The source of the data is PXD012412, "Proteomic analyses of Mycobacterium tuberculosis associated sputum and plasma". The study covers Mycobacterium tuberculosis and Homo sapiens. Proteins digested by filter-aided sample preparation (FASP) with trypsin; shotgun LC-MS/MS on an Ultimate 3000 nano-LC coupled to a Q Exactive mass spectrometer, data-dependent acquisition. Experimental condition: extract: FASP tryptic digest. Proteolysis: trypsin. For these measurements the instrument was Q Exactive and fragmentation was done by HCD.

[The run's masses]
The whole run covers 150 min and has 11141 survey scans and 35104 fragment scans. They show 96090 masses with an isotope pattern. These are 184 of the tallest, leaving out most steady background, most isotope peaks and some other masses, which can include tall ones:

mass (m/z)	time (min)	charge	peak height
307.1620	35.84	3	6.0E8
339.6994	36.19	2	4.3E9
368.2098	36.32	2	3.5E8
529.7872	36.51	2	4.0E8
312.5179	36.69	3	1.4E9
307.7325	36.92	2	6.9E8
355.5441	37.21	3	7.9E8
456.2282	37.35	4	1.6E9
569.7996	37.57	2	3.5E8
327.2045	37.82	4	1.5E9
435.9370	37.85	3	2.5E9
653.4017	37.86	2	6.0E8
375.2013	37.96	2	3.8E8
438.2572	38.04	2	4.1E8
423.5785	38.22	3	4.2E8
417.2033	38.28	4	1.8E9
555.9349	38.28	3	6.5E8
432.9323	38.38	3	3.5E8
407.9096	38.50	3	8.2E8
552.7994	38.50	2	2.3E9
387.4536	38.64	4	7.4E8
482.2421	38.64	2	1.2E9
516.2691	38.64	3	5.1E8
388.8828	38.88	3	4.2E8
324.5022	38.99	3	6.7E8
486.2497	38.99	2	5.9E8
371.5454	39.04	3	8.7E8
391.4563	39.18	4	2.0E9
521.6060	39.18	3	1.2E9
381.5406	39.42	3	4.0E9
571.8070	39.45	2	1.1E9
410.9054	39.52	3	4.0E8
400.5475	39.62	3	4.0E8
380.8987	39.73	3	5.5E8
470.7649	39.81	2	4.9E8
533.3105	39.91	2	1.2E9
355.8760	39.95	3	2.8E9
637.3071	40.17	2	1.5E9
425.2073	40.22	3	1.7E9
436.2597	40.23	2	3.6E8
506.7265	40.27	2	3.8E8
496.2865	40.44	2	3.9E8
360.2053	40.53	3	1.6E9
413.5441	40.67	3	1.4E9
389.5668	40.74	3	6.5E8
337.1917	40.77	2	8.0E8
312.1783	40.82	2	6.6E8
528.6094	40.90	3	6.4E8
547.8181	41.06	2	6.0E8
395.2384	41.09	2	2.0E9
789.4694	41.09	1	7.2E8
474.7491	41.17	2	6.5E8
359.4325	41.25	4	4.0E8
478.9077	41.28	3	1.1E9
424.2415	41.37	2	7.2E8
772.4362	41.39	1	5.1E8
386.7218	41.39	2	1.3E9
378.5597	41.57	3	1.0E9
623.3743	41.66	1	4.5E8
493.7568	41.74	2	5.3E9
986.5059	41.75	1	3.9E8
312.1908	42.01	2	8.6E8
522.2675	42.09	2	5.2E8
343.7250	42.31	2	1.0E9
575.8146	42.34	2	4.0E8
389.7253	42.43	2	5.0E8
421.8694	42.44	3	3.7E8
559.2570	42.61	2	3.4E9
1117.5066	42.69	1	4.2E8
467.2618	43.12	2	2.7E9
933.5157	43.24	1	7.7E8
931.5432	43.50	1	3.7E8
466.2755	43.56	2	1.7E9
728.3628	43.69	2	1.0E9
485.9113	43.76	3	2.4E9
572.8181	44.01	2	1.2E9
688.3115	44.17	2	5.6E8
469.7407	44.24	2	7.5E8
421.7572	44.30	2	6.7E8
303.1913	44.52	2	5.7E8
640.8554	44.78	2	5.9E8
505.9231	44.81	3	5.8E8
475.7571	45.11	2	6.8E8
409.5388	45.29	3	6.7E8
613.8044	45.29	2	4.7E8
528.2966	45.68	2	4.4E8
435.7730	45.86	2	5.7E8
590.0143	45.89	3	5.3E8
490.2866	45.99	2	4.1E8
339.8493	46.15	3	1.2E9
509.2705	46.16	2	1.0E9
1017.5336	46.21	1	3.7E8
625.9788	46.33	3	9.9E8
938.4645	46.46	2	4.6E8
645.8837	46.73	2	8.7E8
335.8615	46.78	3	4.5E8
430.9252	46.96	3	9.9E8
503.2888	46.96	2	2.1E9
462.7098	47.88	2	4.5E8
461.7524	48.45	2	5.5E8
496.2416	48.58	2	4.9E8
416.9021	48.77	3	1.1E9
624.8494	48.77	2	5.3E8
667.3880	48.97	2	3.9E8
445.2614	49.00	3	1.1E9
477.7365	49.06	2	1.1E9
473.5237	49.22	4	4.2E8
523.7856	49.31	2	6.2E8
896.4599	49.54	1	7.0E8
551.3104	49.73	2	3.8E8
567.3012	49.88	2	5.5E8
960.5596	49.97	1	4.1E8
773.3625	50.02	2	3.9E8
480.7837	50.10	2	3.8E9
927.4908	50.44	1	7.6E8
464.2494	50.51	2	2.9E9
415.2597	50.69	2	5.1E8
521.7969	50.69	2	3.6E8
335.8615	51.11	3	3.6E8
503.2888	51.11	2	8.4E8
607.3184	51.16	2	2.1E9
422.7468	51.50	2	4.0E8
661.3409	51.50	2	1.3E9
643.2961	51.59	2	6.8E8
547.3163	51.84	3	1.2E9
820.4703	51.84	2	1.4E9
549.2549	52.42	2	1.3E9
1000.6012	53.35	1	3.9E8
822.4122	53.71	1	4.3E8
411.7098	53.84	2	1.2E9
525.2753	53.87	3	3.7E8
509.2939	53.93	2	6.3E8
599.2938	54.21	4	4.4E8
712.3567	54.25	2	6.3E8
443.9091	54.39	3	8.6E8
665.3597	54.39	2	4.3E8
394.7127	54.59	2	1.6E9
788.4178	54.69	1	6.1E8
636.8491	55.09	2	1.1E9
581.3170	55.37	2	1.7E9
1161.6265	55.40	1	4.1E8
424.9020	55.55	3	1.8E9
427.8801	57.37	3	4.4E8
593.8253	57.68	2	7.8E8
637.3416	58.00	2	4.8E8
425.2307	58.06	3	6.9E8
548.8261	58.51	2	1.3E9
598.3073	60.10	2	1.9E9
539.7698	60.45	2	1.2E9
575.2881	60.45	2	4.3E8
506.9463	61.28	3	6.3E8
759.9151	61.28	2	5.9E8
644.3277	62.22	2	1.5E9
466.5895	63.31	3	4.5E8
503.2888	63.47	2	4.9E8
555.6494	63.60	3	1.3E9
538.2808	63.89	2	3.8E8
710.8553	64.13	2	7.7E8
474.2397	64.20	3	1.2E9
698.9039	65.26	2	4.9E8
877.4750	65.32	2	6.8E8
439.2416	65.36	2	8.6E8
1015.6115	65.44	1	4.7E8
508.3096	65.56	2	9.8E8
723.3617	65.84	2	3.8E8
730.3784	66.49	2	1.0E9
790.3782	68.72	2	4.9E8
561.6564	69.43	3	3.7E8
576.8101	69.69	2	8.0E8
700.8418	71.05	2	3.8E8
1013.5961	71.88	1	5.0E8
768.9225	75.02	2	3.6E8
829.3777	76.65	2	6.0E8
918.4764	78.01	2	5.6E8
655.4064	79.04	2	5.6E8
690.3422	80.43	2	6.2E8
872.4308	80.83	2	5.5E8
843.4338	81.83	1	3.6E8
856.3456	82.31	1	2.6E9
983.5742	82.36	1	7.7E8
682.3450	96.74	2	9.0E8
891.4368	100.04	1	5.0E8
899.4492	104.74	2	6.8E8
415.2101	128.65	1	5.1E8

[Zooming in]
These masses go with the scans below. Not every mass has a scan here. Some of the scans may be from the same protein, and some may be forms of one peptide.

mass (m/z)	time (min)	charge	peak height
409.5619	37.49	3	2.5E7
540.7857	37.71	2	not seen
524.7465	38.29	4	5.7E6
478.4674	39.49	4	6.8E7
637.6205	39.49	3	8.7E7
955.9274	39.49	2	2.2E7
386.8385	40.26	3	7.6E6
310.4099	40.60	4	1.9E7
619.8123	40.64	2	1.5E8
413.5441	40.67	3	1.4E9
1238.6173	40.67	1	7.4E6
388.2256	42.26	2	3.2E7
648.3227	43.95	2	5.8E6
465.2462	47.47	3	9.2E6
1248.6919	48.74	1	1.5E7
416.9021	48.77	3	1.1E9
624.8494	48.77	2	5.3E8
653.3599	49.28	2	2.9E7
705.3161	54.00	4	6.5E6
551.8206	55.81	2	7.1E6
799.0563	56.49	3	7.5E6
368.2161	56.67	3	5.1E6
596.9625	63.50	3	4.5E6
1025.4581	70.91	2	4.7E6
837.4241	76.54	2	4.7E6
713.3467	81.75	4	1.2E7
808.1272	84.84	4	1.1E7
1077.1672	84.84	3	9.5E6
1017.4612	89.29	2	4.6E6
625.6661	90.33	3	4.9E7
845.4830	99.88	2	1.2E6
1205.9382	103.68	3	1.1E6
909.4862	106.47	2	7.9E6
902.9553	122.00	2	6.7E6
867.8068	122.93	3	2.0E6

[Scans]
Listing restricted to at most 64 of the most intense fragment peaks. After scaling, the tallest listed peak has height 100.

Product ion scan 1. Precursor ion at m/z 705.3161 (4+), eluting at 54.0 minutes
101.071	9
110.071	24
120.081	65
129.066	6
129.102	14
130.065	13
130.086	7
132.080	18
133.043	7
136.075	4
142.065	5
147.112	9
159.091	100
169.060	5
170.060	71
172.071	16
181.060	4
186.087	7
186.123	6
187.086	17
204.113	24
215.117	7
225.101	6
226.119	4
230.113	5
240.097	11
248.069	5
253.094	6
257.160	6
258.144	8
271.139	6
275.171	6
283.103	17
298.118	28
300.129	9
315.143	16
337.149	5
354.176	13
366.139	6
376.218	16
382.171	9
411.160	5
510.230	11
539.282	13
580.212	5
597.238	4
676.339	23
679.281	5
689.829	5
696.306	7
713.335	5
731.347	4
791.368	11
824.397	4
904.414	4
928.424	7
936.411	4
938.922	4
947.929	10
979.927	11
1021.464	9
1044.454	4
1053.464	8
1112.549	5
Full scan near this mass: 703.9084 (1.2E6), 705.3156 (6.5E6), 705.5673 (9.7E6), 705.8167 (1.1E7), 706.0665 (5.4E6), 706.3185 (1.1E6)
Match: WQEGNVFSC[Carbamidomethyl]SVM[Oxidation]HEALHNHYTQK (confidence 80%); alternatively WQQGNVFSC[Carbamidomethyl]SVM[Oxidation]HEALHNHYTQK via the M+1 peak (confidence 5%)
Source protein: Immunoglobulin heavy constant gamma 4 (IGHG4, P01861), if the peptide is right
Peak assignments for the first candidate: 101.071 imm. Q, 110.071 imm. H, 120.081 imm. F, 129.102 y1-H2O, 130.086 y1-NH3, 133.043 imm. C(cam), 136.075 imm. Y, 147.112 y1, 159.091 imm. W, 172.071 int GN, 226.119 y5 3+, 230.113 int TQ, 248.069 int SC[Carbamidomethyl], 257.160 y2-H2O, 258.144 y2-NH3, 271.139 int GNV, 275.171 y2, 298.118 b2-NH3, 315.143 b2, 376.218 y3, 539.282 y4, 597.238 b5-H2O, 676.339 y5, 696.306 b6-H2O, 1044.454 y17-NH3 2+

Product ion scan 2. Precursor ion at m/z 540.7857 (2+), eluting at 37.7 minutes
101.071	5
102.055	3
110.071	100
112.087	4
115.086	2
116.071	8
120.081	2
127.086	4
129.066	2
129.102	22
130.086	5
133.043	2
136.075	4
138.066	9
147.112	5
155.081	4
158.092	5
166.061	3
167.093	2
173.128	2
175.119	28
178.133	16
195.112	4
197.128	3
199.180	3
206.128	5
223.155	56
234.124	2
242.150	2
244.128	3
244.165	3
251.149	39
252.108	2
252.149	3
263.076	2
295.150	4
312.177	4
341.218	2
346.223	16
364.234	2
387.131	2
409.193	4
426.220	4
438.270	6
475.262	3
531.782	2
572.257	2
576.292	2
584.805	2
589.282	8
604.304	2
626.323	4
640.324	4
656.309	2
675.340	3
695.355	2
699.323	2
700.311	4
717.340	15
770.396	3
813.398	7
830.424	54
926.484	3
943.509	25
Match: HLLQYNHR (confidence 99%)
Source protein: Galectin-3 (LGALS3, P17931)
Peak assignments: 101.071 imm. Q, 110.071 imm. H, 112.087 imm. R-NH3, 136.075 imm. Y, 158.092 y1-NH3, 175.119 y1, 223.155 a2, 242.150 int LQ, 251.149 b2, 252.108 int NH, 312.177 y2, 346.223 b3-H2O, 364.234 b3, 409.193 y3-NH3, 426.220 y3, 475.262 b4-NH3, 531.782 precursor-H2O 2+, 572.257 y4-NH3, 589.282 y4, 700.311 y5-NH3, 717.340 y5, 813.398 y6-NH3, 830.424 y6, 926.484 y7-NH3, 943.509 y7

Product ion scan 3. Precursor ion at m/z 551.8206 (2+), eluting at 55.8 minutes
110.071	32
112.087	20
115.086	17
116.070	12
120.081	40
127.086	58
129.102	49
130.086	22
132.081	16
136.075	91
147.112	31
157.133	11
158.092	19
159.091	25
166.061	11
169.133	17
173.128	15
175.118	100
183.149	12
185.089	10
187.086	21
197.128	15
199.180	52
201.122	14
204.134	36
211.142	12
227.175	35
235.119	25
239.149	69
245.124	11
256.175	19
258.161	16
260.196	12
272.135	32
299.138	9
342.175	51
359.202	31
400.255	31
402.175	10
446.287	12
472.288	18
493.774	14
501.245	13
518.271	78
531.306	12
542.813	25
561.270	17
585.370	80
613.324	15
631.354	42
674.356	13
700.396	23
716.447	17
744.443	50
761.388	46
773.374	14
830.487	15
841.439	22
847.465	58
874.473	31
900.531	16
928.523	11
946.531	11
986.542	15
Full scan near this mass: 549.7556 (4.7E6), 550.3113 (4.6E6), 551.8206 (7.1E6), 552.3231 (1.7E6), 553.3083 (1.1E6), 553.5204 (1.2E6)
Match: VRFDILPSR (confidence 99%)
Source protein: Protein-glutamine gamma-glutamyltransferase E (TGM3, Q08188)
Peak assignments: 112.087 imm. R-NH3, 120.081 imm. F, 158.092 y1-NH3, 175.118 y1, 183.149 int LP-CO, 199.180 int IL-CO, 211.142 int LP, 227.175 int IL, 239.149 b2-NH3, 245.124 y2-NH3, 256.175 b2, 342.175 y3-NH3, 359.202 y3, 472.288 y4, 493.774 y8-NH3 2+, 501.245 b4-NH3, 518.271 b4, 542.813 precursor-H2O 2+, 585.370 y5, 631.354 b5, 700.396 y6, 716.447 a6, 744.443 b6, 847.465 y7, 900.531 a8, 928.523 b8, 986.542 y8-NH3

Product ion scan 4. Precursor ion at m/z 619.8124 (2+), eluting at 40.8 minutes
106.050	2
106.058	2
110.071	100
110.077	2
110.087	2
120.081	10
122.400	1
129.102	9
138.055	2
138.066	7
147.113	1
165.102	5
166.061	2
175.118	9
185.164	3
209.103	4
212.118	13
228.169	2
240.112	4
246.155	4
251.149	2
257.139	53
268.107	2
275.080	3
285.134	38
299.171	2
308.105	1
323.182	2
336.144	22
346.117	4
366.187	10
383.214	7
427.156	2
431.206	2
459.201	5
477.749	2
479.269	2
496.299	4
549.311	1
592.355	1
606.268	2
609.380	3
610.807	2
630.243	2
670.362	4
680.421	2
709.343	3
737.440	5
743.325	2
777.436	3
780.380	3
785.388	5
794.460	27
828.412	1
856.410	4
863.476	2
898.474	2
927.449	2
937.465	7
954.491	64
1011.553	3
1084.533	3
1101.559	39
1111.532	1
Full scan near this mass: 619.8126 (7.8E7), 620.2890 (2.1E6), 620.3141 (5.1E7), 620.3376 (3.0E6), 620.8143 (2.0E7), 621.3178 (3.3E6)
Match: HFC[Carbamidomethyl]GGALIHAR (confidence 99%)
Source protein: Azurocidin (AZU1, P20160)
Peak assignments: 110.071 imm. H, 120.081 imm. F, 175.118 y1, 209.103 int HA, 246.155 y2, 251.149 int IH, 257.139 a2, 275.080 int C[Carbamidomethyl]GG, 285.134 b2, 299.171 int GGAL, 308.105 int FC[Carbamidomethyl], 346.117 int C[Carbamidomethyl]GGA, 366.187 y3-NH3, 383.214 y3, 427.156 b3-H2O, 477.749 y9 2+, 479.269 y4-NH3, 496.299 y4, 592.355 y5-NH3, 609.380 y5, 610.807 precursor-H2O 2+, 630.243 b6, 680.421 y6, 737.440 y7, 743.325 b7, 777.436 y8-NH3, 794.460 y8, 828.412 a8, 856.410 b8, 937.465 y9-NH3, 954.491 y9, 1084.533 y10-NH3, 1101.559 y10

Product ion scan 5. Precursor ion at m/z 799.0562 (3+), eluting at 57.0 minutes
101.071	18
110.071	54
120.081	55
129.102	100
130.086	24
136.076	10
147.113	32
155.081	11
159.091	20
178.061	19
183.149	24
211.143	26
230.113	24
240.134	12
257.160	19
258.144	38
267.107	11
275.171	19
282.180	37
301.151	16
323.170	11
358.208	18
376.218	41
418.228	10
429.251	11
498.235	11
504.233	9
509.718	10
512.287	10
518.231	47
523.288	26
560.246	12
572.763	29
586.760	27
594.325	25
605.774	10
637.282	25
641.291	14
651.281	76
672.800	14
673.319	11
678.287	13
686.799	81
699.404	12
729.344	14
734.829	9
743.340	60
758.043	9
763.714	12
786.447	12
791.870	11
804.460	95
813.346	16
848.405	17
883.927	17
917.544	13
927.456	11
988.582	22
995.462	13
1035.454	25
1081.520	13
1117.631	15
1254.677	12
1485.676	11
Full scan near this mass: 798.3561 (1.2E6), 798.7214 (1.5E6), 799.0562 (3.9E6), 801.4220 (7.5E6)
Match: unassigned

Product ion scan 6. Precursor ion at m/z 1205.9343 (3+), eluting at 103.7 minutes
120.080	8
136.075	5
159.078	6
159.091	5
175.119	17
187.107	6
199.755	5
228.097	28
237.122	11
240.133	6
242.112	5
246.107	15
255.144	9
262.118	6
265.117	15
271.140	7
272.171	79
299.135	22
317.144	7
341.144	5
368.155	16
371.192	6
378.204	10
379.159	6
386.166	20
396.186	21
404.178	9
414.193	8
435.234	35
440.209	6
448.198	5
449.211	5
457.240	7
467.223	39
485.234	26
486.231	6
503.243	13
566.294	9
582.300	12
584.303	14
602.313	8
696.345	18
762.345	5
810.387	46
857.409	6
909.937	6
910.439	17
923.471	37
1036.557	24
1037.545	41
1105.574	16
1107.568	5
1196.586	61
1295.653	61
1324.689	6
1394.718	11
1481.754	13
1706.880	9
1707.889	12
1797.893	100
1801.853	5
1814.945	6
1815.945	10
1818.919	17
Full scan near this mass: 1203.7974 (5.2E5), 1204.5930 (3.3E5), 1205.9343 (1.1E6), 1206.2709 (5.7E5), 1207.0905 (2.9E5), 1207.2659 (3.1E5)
Match: GC[Carbamidomethyl]SEAGSASLEPLSSSRAAAGC[Carbamidomethyl]LNQVPLSPFLAGPR via the M+1 peak (confidence 30%); alternatively LYYKEEGQQENGPIFLDTKDLLYTLSGLDPR (confidence 20%); alternatively none of these (confidence 50%)
Peak assignments for the first candidate: 120.080 imm. F, 175.119 y1, 255.144 y2-NH3, 272.171 y2, 1707.889 y16-H2O

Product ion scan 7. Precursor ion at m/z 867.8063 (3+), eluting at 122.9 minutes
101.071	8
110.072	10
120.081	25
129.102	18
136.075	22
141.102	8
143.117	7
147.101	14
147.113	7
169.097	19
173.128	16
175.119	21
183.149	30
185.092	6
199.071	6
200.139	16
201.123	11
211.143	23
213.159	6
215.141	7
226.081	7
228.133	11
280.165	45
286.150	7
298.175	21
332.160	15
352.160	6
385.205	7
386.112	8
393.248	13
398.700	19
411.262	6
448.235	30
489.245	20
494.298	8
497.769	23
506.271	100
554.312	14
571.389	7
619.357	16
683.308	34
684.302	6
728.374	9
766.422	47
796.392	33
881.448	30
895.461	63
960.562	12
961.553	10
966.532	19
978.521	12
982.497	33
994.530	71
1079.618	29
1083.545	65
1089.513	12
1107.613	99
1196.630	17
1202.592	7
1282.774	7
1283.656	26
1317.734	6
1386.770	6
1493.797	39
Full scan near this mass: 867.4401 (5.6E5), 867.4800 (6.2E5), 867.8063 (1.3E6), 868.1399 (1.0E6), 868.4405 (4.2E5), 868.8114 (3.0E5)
Match: none found

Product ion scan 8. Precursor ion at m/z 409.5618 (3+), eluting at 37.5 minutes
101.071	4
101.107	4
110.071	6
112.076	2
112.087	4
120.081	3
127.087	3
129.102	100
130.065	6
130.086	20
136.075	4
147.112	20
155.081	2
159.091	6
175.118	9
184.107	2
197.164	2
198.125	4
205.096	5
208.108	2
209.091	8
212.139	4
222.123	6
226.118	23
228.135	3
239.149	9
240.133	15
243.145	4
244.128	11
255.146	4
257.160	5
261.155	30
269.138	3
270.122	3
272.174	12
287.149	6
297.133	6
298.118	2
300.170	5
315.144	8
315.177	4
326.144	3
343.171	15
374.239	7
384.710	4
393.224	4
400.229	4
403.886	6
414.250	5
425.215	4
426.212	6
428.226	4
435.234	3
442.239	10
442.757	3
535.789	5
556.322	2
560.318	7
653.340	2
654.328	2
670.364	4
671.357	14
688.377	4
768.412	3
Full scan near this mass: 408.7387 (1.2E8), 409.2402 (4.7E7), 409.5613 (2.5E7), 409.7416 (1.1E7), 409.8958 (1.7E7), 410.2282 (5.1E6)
Match: RTGLGAPGRDAR (confidence 90%)
Source protein: Folliculin-interacting protein 1 (FNIP1, Q8TF40)
Peak assignments: 112.087 imm. R-NH3, 175.118 y1, 243.145 b5 2+, 315.177 b3, 343.171 y3-H2O, 403.886 precursor-NH3 3+, 535.789 y11 2+, 556.322 b6, 653.340 y6-H2O, 654.328 y6-NH3, 671.357 y6

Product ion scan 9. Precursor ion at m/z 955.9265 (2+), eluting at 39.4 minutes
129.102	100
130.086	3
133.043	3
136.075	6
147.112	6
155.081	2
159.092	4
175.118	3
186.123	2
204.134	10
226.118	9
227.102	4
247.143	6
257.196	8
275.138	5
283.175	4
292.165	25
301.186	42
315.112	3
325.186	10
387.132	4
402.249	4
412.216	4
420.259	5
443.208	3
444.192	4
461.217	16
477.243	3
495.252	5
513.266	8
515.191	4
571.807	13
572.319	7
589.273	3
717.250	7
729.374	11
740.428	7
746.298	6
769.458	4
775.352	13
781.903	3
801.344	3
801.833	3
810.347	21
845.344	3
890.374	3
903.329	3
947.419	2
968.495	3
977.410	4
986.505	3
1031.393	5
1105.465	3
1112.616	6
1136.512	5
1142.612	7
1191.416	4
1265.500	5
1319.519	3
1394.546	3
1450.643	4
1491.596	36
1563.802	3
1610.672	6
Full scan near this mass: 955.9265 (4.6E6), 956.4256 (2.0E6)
Match: YKKPEC[Carbamidomethyl]QSDWQC[Carbamidomethyl]PGK (confidence 99%)
Source protein: Antileukoproteinase (SLPI, P03973)
Peak assignments: 129.102 y1-H2O, 130.086 y1-NH3, 133.043 imm. C(cam), 136.075 imm. Y, 147.112 y1, 155.081 int PG, 159.092 imm. W, 186.123 y2-H2O, 204.134 y2, 227.102 int PE, 257.196 int KK, 275.138 b2-NH3, 283.175 y3-H2O, 292.165 b2, 301.186 y3, 315.112 int C[Carbamidomethyl]PG, 387.132 int PEC[Carbamidomethyl], 402.249 b3-H2O, 420.259 b3, 443.208 y4-H2O, 444.192 y4-NH3, 461.217 y4, 515.191 int PEC[Carbamidomethyl]Q, 589.273 y5, 717.250 int PEC[Carbamidomethyl]QSD, 746.298 y12 2+, 775.352 y6, 801.344 y13-H2O 2+, 801.833 y13-NH3 2+, 810.347 y13 2+, 890.374 y7, 947.419 precursor-NH3 2+, 977.410 y8, 1105.465 y9, 1136.512 b9, 1265.500 y10, 1394.546 y11, 1450.643 b11, 1491.596 y12, 1610.672 b12

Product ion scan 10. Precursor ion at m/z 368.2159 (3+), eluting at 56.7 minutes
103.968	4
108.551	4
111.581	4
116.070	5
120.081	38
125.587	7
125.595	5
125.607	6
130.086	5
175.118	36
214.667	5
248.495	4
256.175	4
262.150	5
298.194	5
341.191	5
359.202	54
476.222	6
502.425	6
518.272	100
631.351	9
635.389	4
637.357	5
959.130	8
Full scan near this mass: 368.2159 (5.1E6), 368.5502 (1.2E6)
Same neutral mass as scan 3, at another charge. The peaks in common include that scan's b2, b4, b5, y1 and y3.
Match: VRFDILPSR (confidence 99%)
Source protein: Protein-glutamine gamma-glutamyltransferase E (TGM3, Q08188)
Peak assignments: 120.081 b2-NH3 2+, 175.118 y1, 256.175 b2, 262.150 y2, 341.191 y3-H2O, 359.202 y3, 518.272 b4, 631.351 b5

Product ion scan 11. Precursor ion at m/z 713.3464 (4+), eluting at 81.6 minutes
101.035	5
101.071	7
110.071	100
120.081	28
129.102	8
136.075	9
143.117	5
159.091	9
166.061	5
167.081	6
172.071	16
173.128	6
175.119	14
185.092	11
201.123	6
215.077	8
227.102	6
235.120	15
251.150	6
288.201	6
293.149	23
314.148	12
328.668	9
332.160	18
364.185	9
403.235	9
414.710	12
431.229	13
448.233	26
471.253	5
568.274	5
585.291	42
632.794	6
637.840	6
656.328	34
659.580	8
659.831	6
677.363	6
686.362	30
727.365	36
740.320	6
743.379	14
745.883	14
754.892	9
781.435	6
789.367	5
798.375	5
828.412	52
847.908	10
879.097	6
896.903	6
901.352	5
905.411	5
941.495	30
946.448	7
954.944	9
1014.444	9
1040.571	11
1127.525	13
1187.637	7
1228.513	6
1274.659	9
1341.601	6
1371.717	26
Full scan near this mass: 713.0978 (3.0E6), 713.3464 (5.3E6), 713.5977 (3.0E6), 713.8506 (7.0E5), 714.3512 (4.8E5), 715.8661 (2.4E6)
Match: KDASGITC[Carbamidomethyl]GGIYIGGC[Carbamidomethyl]WILTAAHC[Carbamidomethyl]LR (confidence 90%)
Source protein: Complement factor I (CFI, P05156)
Peak assignments: 110.071 imm. H, 136.075 imm. Y, 159.091 imm. W, 175.119 y1, 227.102 b2-NH3, 288.201 y2, 293.149 y4 2+, 328.668 y5 2+, 364.185 y6 2+, 414.710 y7 2+, 448.233 y3, 471.253 y8 2+, 585.291 y4, 656.328 y5, 659.831 b13-H2O 2+, 727.365 y6, 828.412 y7, 941.495 y8, 946.448 b18-H2O 2+

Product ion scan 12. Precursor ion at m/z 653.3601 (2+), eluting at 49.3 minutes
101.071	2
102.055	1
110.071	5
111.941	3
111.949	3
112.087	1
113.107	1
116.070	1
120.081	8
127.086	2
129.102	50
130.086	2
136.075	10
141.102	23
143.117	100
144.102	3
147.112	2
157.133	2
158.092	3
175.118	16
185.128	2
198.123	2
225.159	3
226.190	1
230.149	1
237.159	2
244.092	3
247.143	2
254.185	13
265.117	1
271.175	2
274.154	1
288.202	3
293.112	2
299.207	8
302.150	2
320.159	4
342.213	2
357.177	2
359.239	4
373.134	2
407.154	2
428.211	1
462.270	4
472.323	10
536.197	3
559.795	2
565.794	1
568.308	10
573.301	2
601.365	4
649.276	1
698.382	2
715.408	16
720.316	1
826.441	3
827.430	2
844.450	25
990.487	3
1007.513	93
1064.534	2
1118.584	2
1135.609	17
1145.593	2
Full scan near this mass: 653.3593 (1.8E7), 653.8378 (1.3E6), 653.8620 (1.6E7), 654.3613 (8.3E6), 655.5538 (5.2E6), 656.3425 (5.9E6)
Match: unassigned

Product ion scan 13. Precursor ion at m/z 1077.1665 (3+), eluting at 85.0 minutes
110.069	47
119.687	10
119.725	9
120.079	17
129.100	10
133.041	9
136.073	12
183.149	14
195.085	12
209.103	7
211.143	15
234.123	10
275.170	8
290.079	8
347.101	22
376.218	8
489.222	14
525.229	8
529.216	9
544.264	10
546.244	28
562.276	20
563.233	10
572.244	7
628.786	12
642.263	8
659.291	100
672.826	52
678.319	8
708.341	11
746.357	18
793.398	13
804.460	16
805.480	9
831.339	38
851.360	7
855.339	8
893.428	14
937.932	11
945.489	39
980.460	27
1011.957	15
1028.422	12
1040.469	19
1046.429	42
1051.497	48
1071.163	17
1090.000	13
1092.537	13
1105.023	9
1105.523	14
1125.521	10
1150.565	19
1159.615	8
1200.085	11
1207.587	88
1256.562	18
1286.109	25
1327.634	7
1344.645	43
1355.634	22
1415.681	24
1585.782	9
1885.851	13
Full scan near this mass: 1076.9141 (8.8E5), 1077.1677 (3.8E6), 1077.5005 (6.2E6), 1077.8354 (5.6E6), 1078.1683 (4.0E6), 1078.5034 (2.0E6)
Match: RGGIC[Carbamidomethyl]N[Deamidated]GDGGTPLVC[Carbamidomethyl]EGLAHGVASFSLGPC[Carbamidomethyl]GR (confidence 99%)
Source protein: Azurocidin (AZU1, P20160)
Peak assignments: 110.069 imm. H, 120.079 imm. F, 183.149 int PL-CO, 209.103 int AH, 211.143 int PL, 290.079 int C[Carbamidomethyl]E, 347.101 int C[Carbamidomethyl]EG, 489.222 y4, 529.216 y5-NH3, 544.264 b5, 546.244 y5, 563.233 b12-H2O 2+, 572.244 b12 2+, 628.786 b13 2+, 642.263 b6-NH3, 659.291 b6, 672.826 y13 2+, 678.319 b14 2+, 708.341 y14 2+, 746.357 y7, 793.398 y16 2+, 831.339 b8, 851.360 b17 2+, 893.428 y8, 937.932 y18 2+, 980.460 y9, 1011.957 b20 2+, 1028.422 b11-H2O, 1040.469 b21 2+, 1046.429 b11, 1051.497 y10, 1071.163 precursor-H2O 3+, 1090.000 b22 2+, 1092.537 y21 2+, 1125.521 b23 2+, 1150.565 y11, 1200.085 y24 2+, 1207.587 y12, 1256.562 b13, 1327.634 a14, 1344.645 y13, 1355.634 b14, 1415.681 y14, 1585.782 y16, 1885.851 b19

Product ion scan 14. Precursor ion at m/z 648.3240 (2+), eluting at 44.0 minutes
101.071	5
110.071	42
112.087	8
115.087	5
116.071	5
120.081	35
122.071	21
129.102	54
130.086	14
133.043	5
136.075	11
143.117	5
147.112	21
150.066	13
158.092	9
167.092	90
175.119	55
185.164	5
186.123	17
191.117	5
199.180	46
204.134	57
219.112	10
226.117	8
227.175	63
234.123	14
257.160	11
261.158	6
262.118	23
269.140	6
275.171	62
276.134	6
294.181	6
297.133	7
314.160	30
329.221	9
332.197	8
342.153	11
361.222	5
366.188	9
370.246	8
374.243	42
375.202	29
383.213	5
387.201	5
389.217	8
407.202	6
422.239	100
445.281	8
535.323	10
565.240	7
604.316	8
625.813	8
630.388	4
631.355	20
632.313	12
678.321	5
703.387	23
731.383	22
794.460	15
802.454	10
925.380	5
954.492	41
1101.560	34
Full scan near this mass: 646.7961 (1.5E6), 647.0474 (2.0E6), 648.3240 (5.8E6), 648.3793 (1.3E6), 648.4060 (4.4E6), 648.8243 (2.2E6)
Relative to scan 4, this peptide measures about 57.02 Da heavier. The peaks in common include scan 4's y1, y3, y8, y9 and y10. Moved by the same mass: that scan's b2 to 342.153.
Match: H[Carbamidomethyl]FC[Carbamidomethyl]GGALIHAR (confidence 70%); alternatively [Carbamidomethyl]-HFC[Carbamidomethyl]GGALIHAR (confidence 15%)
Source protein: Azurocidin (AZU1, P20160)
Peak assignments for the first candidate: 110.071 imm. H, 112.087 imm. R-NH3, 120.081 imm. F, 133.043 imm. C(cam), 158.092 y1-NH3, 167.092 a1, 175.119 y1, 314.160 a2, 332.197 y6-NH3 2+, 342.153 b2, 366.188 y3-NH3, 383.213 y3, 389.217 y8-NH3 2+, 794.460 y8, 954.492 y9, 1101.560 y10

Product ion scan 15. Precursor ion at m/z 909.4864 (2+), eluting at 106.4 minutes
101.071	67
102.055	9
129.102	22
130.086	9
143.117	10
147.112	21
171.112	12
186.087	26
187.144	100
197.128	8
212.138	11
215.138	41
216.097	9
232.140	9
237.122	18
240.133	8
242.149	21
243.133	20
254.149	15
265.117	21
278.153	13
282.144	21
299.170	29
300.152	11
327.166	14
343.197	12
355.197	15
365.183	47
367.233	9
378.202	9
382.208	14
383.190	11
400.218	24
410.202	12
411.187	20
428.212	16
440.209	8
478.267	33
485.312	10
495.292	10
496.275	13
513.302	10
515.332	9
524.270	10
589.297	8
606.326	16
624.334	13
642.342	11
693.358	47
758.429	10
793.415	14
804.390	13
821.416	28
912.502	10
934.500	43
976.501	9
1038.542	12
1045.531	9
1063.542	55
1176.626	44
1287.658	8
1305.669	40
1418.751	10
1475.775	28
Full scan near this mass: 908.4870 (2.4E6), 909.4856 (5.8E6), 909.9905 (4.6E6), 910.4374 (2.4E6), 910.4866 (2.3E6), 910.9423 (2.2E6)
Match: TLQGLEIELQSQLSMK (confidence 75%); alternatively TIQGLEIELQSQLSMK (confidence 20%)
Source protein: Keratin, type I cytoskeletal 13 (KRT13, P13646) (or a close relative), a common contaminant
Peak assignments for the first candidate: 101.071 imm. Q, 102.055 imm. E, 129.102 y1-H2O, 130.086 y1-NH3, 143.117 int GL-CO, 147.112 y1, 171.112 int GL, 186.087 int QG, 187.144 a2, 197.128 b2-H2O, 215.138 b2, 216.097 int QS, 242.149 int LQ, 243.133 int LE, 278.153 y2, 282.144 int GLE-H2O, 299.170 int LQG, 300.152 int GLE, 343.197 b3, 365.183 y3, 382.208 b4-H2O, 383.190 b4-NH3, 400.218 b4, 428.212 int QGLE, 478.267 y4, 495.292 b5-H2O, 496.275 b5-NH3, 513.302 b5, 589.297 y5-NH3, 606.326 y5, 624.334 b6-H2O, 642.342 b6, 693.358 y6, 793.415 y14-H2O 2+, 804.390 y7-NH3, 821.416 y7, 934.500 y8, 1045.531 y9-H2O, 1063.542 y9, 1176.626 y10, 1287.658 y11-H2O, 1305.669 y11, 1418.751 y12, 1475.775 y13

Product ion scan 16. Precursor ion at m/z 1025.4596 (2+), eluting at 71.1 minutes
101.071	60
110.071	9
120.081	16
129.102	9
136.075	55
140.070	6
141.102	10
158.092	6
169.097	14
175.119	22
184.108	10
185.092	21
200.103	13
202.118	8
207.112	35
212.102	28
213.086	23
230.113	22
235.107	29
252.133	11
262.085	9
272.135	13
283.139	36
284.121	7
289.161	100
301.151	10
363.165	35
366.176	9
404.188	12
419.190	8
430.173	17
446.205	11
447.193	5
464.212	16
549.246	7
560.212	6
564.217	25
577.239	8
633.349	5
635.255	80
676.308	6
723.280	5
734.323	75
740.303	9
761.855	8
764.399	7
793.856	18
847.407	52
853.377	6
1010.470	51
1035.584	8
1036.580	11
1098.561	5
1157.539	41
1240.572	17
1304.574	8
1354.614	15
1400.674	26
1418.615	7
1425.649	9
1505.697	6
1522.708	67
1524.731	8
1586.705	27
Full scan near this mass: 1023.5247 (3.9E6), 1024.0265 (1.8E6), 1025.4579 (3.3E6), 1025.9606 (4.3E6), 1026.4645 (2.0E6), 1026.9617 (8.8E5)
Match: YAQTPANM[Oxidation]FYIVAC[Carbamidomethyl]DNR (confidence 99%)
Source protein: Non-secretory ribonuclease (RNASE2, P10153)
Peak assignments: 101.071 imm. Q, 120.081 imm. F, 136.075 imm. Y, 141.102 int PA-CO, 158.092 y1-NH3, 169.097 int PA, 175.119 y1, 200.103 int AQ, 202.118 int QT-CO, 207.112 a2, 212.102 int QT-H2O, 230.113 int QT, 235.107 b2, 262.085 int NM[Oxidation], 272.135 y2-NH3, 283.139 int PAN, 289.161 y2, 301.151 int AQT, 363.165 b3, 404.188 y3, 430.173 int PANM[Oxidation], 446.205 b4-H2O, 464.212 b4, 564.217 y4, 577.239 int PANM[Oxidation]F, 635.255 y5, 734.323 y6, 740.303 int PANM[Oxidation]FY, 761.855 y13-CH4SO 2+, 793.856 y13 2+, 847.407 y7, 1010.470 y8, 1157.539 y9, 1240.572 y10-CH4SO, 1304.574 y10, 1354.614 y11-CH4SO, 1418.615 y11, 1425.649 y12-CH4SO, 1522.708 y13-CH4SO, 1586.705 y13

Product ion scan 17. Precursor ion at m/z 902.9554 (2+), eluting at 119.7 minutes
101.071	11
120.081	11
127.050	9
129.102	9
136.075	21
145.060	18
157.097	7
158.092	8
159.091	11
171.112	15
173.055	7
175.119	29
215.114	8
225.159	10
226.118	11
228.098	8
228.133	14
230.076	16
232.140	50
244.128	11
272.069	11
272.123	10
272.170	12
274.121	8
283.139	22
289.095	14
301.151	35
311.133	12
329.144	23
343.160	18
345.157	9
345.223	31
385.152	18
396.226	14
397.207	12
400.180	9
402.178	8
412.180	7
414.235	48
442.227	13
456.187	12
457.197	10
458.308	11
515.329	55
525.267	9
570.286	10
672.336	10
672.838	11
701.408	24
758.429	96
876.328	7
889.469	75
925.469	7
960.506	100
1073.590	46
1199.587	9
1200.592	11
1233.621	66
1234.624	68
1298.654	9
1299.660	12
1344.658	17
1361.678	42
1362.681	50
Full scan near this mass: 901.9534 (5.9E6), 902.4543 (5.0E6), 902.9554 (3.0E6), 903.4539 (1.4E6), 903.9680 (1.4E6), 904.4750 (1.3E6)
Match: LGDGQMAGIDLSELLDR via the M+2 peak (confidence 45%); alternatively M[Oxidation]RVGPVRSAMSGASQPR via the M+2 peak (confidence 15%); alternatively none of these (confidence 40%)
Source protein: Uncharacterized protein (ERS007703_04835, A0A0U0SZ15, Mycobacterium tuberculosis), if the peptide is right
Peak assignments for the first candidate: 101.071 imm. Q, 158.092 y1-NH3, 171.112 b2, 175.119 y1, 343.160 b4, 960.506 y8, 1073.590 y9

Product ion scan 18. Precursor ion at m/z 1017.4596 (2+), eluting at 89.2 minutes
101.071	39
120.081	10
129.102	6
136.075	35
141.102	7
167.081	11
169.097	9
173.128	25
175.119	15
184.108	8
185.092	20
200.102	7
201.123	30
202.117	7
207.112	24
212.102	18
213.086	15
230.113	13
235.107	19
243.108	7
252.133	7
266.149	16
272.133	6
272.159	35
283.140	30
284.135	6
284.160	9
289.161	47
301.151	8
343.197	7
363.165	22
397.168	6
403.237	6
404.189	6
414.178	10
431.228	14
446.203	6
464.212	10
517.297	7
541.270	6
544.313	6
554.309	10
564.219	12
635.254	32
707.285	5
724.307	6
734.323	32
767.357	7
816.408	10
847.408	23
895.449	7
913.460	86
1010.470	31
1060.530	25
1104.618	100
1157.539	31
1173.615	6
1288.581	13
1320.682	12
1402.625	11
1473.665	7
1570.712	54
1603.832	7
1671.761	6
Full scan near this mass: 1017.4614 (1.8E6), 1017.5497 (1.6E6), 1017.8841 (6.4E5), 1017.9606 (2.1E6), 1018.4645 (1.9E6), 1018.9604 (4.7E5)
Compared with scan 16, the neutral mass is about 16.00 Da lighter. Shared peaks include scan 16's y2, y3, y4, y5, y6, y7, y8 and y9. Shifted by that mass: that scan's y10 to 1288.581, y11 to 1402.625, y13 to 1570.712.
Match: YAQTPANMFYIVAC[Carbamidomethyl]DNR (confidence 99%)
Source protein: Non-secretory ribonuclease (RNASE2, P10153)
Peak assignments: 101.071 imm. Q, 120.081 imm. F, 136.075 imm. Y, 141.102 int PA-CO, 169.097 int PA, 175.119 y1, 200.102 int AQ, 202.117 int QT-CO, 207.112 a2, 212.102 int QT-H2O, 230.113 int QT, 235.107 b2, 272.133 y2-NH3, 283.140 int PAN, 289.161 y2, 301.151 int AQT, 363.165 b3, 404.189 y3, 414.178 int PANM, 446.203 b4-H2O, 464.212 b4, 564.219 y4, 635.254 y5, 724.307 int PANMFY, 734.323 y6, 847.408 y7, 1010.470 y8, 1157.539 y9, 1288.581 y10, 1402.625 y11, 1473.665 y12, 1570.712 y13, 1671.761 y14

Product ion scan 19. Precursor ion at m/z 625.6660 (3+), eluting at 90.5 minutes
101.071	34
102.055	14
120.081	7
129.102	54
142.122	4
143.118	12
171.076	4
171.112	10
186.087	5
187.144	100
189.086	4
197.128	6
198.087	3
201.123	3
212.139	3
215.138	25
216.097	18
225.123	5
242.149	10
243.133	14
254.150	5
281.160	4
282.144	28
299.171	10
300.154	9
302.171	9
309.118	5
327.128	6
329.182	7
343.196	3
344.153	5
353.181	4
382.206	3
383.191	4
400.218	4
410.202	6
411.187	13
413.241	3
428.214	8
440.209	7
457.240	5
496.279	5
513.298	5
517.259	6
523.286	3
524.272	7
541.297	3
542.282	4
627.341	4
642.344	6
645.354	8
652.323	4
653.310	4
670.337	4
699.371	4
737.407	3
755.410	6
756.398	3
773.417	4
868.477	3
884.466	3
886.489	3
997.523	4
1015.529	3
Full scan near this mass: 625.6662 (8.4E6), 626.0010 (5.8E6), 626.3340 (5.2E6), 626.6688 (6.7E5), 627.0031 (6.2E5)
Match: TLQGLEIELQSQLSM[Carbamidomethyl]K (confidence 30%); alternatively TLQGLEIE[Carbamidomethyl]LQSQLSMK (confidence 5%); alternatively none of these (confidence 65%)
Source protein: Keratin, type I cytoskeletal 13 (KRT13, P13646) (or a close relative), a common contaminant, if the peptide is right
Peak assignments for the first candidate: 101.071 imm. Q, 102.055 imm. E, 129.102 y1-H2O, 187.144 a2, 197.128 b2-H2O, 215.138 b2, 282.144 int GLE-H2O, 299.171 int LQG, 300.154 int GLE, 329.182 int LQS, 343.196 b3, 344.153 int QSQ, 382.206 b4-H2O, 383.191 b4-NH3, 400.218 b4, 413.241 int GLEI, 428.214 int QGLE, 457.240 int LQSQ, 496.279 b5-NH3, 513.298 b5, 642.344 b6, 884.466 b8

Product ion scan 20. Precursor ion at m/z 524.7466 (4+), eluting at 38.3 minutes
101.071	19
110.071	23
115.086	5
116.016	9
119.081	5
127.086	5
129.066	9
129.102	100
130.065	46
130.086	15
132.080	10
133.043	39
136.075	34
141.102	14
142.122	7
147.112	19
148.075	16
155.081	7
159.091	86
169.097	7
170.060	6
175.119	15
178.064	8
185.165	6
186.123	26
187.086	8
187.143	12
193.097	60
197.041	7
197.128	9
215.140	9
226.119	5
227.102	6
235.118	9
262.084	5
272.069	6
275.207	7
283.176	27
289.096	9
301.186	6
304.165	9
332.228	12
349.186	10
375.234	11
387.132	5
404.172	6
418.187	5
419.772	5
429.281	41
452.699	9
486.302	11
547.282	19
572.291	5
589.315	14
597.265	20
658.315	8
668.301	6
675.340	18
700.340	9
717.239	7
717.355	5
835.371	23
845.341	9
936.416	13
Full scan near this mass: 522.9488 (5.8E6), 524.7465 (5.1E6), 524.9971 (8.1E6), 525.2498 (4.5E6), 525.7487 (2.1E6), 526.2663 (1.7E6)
Match: [Carbamidomethyl]-YKKPEC[Carbamidomethyl]QSDWQC[Carbamidomethyl]PGKK (confidence 25%); alternatively YK[Carbamidomethyl]KPEC[Carbamidomethyl]QSDWQC[Carbamidomethyl]PGKK (confidence 10%); alternatively none of these (confidence 65%)
Source protein: Antileukoproteinase (SLPI, P03973), if the peptide is right
Peak assignments for the first candidate: 101.071 imm. Q, 129.102 y1-H2O, 130.086 y1-NH3, 133.043 imm. C(cam), 136.075 imm. Y, 147.112 y1, 159.091 imm. W, 193.097 a1, 275.207 y2, 283.176 int PGK, 332.228 y3, 349.186 b2, 387.132 int PEC[Carbamidomethyl], 429.281 y4, 589.315 y5, 597.265 b9 2+, 700.340 y6-NH3

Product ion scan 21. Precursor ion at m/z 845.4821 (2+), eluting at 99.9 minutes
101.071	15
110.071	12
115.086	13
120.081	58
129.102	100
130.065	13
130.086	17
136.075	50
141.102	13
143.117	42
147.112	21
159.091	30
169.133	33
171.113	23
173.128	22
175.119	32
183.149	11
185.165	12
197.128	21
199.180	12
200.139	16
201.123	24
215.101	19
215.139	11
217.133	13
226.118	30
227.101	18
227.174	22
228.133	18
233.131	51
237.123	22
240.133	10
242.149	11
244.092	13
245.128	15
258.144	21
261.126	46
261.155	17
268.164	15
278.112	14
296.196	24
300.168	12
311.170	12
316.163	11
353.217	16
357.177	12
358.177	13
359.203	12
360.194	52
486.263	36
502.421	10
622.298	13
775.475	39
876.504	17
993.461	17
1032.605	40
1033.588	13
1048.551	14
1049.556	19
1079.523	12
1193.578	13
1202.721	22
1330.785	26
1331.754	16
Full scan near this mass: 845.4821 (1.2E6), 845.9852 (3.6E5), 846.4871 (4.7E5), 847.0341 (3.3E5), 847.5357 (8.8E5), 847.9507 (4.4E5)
Match: M[Oxidation]LVGAGIGVTPFASILK (confidence 90%)
Source protein: NADPH oxidase 2 (CYBB, P04839)
Peak assignments: 120.081 imm. F, 129.102 y1-H2O, 130.086 y1-NH3, 147.112 y1, 197.128 b2-CH4SO, 228.133 int VGA, 233.131 a2, 240.133 int GVT-H2O, 242.149 int AGI, 258.144 int GVT, 261.126 b2, 296.196 b3-CH4SO, 316.163 int PFA, 353.217 b4-CH4SO, 360.194 b3, 775.475 y7, 876.504 y8, 1032.605 y10, 1202.721 y12, 1330.785 y14

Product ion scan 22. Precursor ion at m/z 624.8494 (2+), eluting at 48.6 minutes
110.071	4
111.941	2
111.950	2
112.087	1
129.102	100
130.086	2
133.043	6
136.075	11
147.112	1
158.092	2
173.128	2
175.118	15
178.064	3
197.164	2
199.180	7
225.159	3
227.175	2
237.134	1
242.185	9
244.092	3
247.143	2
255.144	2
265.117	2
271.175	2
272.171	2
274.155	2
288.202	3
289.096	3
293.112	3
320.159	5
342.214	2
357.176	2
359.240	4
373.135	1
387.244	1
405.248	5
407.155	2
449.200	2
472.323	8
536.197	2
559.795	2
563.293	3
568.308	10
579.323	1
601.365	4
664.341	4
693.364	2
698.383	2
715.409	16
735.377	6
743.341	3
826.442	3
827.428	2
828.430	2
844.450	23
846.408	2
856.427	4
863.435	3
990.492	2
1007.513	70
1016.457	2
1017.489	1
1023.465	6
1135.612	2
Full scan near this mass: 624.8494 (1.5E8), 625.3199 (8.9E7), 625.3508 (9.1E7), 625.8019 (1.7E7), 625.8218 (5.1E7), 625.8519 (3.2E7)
Match: LKYENELALR (confidence 99%)
Source protein: Keratin, type I cytoskeletal 13 (KRT13, P13646) (or a close relative), a common contaminant
Peak assignments: 112.087 imm. R-NH3, 136.075 imm. Y, 158.092 y1-NH3, 175.118 y1, 225.159 b2-NH3, 242.185 b2, 244.092 int EN, 265.117 int YE-CO, 271.175 y2-NH3, 288.202 y2, 293.112 int YE, 342.214 y3-NH3, 357.176 int NEL, 359.240 y3, 373.135 int ENE, 405.248 b3, 407.155 int YEN, 472.323 y4, 536.197 int YENE, 559.795 y9-NH3 2+, 568.308 y9 2+, 601.365 y5, 698.383 y6-NH3, 715.409 y6, 826.442 y7-H2O, 827.428 y7-NH3, 844.450 y7, 990.492 y8-NH3, 1007.513 y8, 1135.612 y9
Likely interfering peptide: LIC[Carbamidomethyl]QATGFSPR/2 at m/z 625.32, with 227.175 b2, 272.171 y2, 563.293 y5, 664.341 y6, 735.377 y7, 863.435 y8, 1023.465 y9

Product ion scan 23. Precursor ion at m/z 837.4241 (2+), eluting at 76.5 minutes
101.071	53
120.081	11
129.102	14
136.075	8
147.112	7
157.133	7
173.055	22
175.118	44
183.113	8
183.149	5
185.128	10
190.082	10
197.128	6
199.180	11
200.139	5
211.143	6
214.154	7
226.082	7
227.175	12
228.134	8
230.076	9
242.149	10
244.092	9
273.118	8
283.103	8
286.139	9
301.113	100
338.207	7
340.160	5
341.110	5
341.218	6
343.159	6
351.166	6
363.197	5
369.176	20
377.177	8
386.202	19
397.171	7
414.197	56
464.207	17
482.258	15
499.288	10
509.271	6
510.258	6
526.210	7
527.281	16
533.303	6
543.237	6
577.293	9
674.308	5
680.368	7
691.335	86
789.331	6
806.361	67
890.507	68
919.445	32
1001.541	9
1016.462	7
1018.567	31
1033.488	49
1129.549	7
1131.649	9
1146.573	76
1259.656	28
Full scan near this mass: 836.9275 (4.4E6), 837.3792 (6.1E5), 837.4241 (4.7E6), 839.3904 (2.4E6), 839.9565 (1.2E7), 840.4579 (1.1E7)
Match: AQLNQLSLDGGTGSGQK (confidence 45%); alternatively none of these (confidence 55%)
Peak assignments: 101.071 imm. Q, 129.102 y1-H2O, 147.112 y1, 577.293 y6, 674.308 y8-NH3, 691.335 y8, 789.331 y9-NH3, 806.361 y9, 919.445 y10

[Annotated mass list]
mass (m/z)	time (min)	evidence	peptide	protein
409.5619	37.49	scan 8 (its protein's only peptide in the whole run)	RTGLGAPGRDAR	FNIP1 (rests on one peptide)
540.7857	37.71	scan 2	HLLQYNHR	LGALS3
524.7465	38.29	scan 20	[Carbamidomethyl]-YKKPEC[Carbamidomethyl]QSDWQC[Carbamidomethyl]PGKK (only a guess)	SLPI, if the peptide is right
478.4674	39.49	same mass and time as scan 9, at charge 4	YKKPEC[Carbamidomethyl]QSDWQC[Carbamidomethyl]PGK	SLPI
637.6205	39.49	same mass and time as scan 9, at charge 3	YKKPEC[Carbamidomethyl]QSDWQC[Carbamidomethyl]PGK	SLPI
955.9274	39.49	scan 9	YKKPEC[Carbamidomethyl]QSDWQC[Carbamidomethyl]PGK	SLPI
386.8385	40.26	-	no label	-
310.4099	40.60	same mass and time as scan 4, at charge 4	HFC[Carbamidomethyl]GGALIHAR	AZU1
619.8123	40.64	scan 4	HFC[Carbamidomethyl]GGALIHAR	AZU1
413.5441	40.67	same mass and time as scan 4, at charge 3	HFC[Carbamidomethyl]GGALIHAR	AZU1
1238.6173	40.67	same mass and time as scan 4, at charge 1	HFC[Carbamidomethyl]GGALIHAR	AZU1
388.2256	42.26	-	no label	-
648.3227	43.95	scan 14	H[Carbamidomethyl]FC[Carbamidomethyl]GGALIHAR (site uncertain)	AZU1
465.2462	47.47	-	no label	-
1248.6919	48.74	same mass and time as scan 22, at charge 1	LKYENELALR	KRT13 (or a close relative), a contaminant
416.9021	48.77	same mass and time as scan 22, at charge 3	LKYENELALR	KRT13 (or a close relative), a contaminant
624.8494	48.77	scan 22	LKYENELALR	KRT13 (or a close relative), a contaminant
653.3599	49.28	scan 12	no label	-
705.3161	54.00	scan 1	WQEGNVFSC[Carbamidomethyl]SVM[Oxidation]HEALHNHYTQK (uncertain)	IGHG4, if the peptide is right
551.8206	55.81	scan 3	VRFDILPSR	TGM3
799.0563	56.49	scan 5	no label	-
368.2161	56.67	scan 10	VRFDILPSR	TGM3
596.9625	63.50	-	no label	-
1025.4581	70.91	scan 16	YAQTPANM[Oxidation]FYIVAC[Carbamidomethyl]DNR	RNASE2
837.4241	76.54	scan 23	AQLNQLSLDGGTGSGQK (only a guess)	-
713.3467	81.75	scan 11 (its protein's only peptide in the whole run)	KDASGITC[Carbamidomethyl]GGIYIGGC[Carbamidomethyl]WILTAAHC[Carbamidomethyl]LR	CFI (rests on one peptide)
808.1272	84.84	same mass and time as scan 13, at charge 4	RGGIC[Carbamidomethyl]N[Deamidated]GDGGTPLVC[Carbamidomethyl]EGLAHGVASFSLGPC[Carbamidomethyl]GR	AZU1
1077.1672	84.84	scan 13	RGGIC[Carbamidomethyl]N[Deamidated]GDGGTPLVC[Carbamidomethyl]EGLAHGVASFSLGPC[Carbamidomethyl]GR	AZU1
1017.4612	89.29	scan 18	YAQTPANMFYIVAC[Carbamidomethyl]DNR	RNASE2
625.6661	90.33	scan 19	TLQGLEIELQSQLSM[Carbamidomethyl]K (only a guess)	KRT13 (or a close relative), a contaminant, if the peptide is right
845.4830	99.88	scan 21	M[Oxidation]LVGAGIGVTPFASILK	CYBB
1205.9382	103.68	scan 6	GC[Carbamidomethyl]SEAGSASLEPLSSSRAAAGC[Carbamidomethyl]LNQVPLSPFLAGPR via the M+1 peak (only a guess)	-
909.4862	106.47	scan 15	TLQGLEIELQSQLSMK (I or L uncertain)	KRT13 (or a close relative), a contaminant
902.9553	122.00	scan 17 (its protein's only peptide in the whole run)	LGDGQMAGIDLSELLDR via the M+2 peak (only a guess)	Uncharacterized protein (A0A0U0SZ15), if the peptide is right (rests on one peptide)
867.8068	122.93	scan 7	no label	-

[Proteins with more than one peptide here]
- Scans 4, 13 and 14: 2 peptides of Azurocidin (AZU1, P20160). These scans cover residues 50-60 and 193-224 of its 251 residues.
- Scans 15 and 22: 2 peptides of Keratin, type I cytoskeletal 13 (KRT13, P13646), a common contaminant. These scans cover residues 192-201 and 327-342 of its 458 residues. Each could also come from a close relative. Scan 19 may belong here too.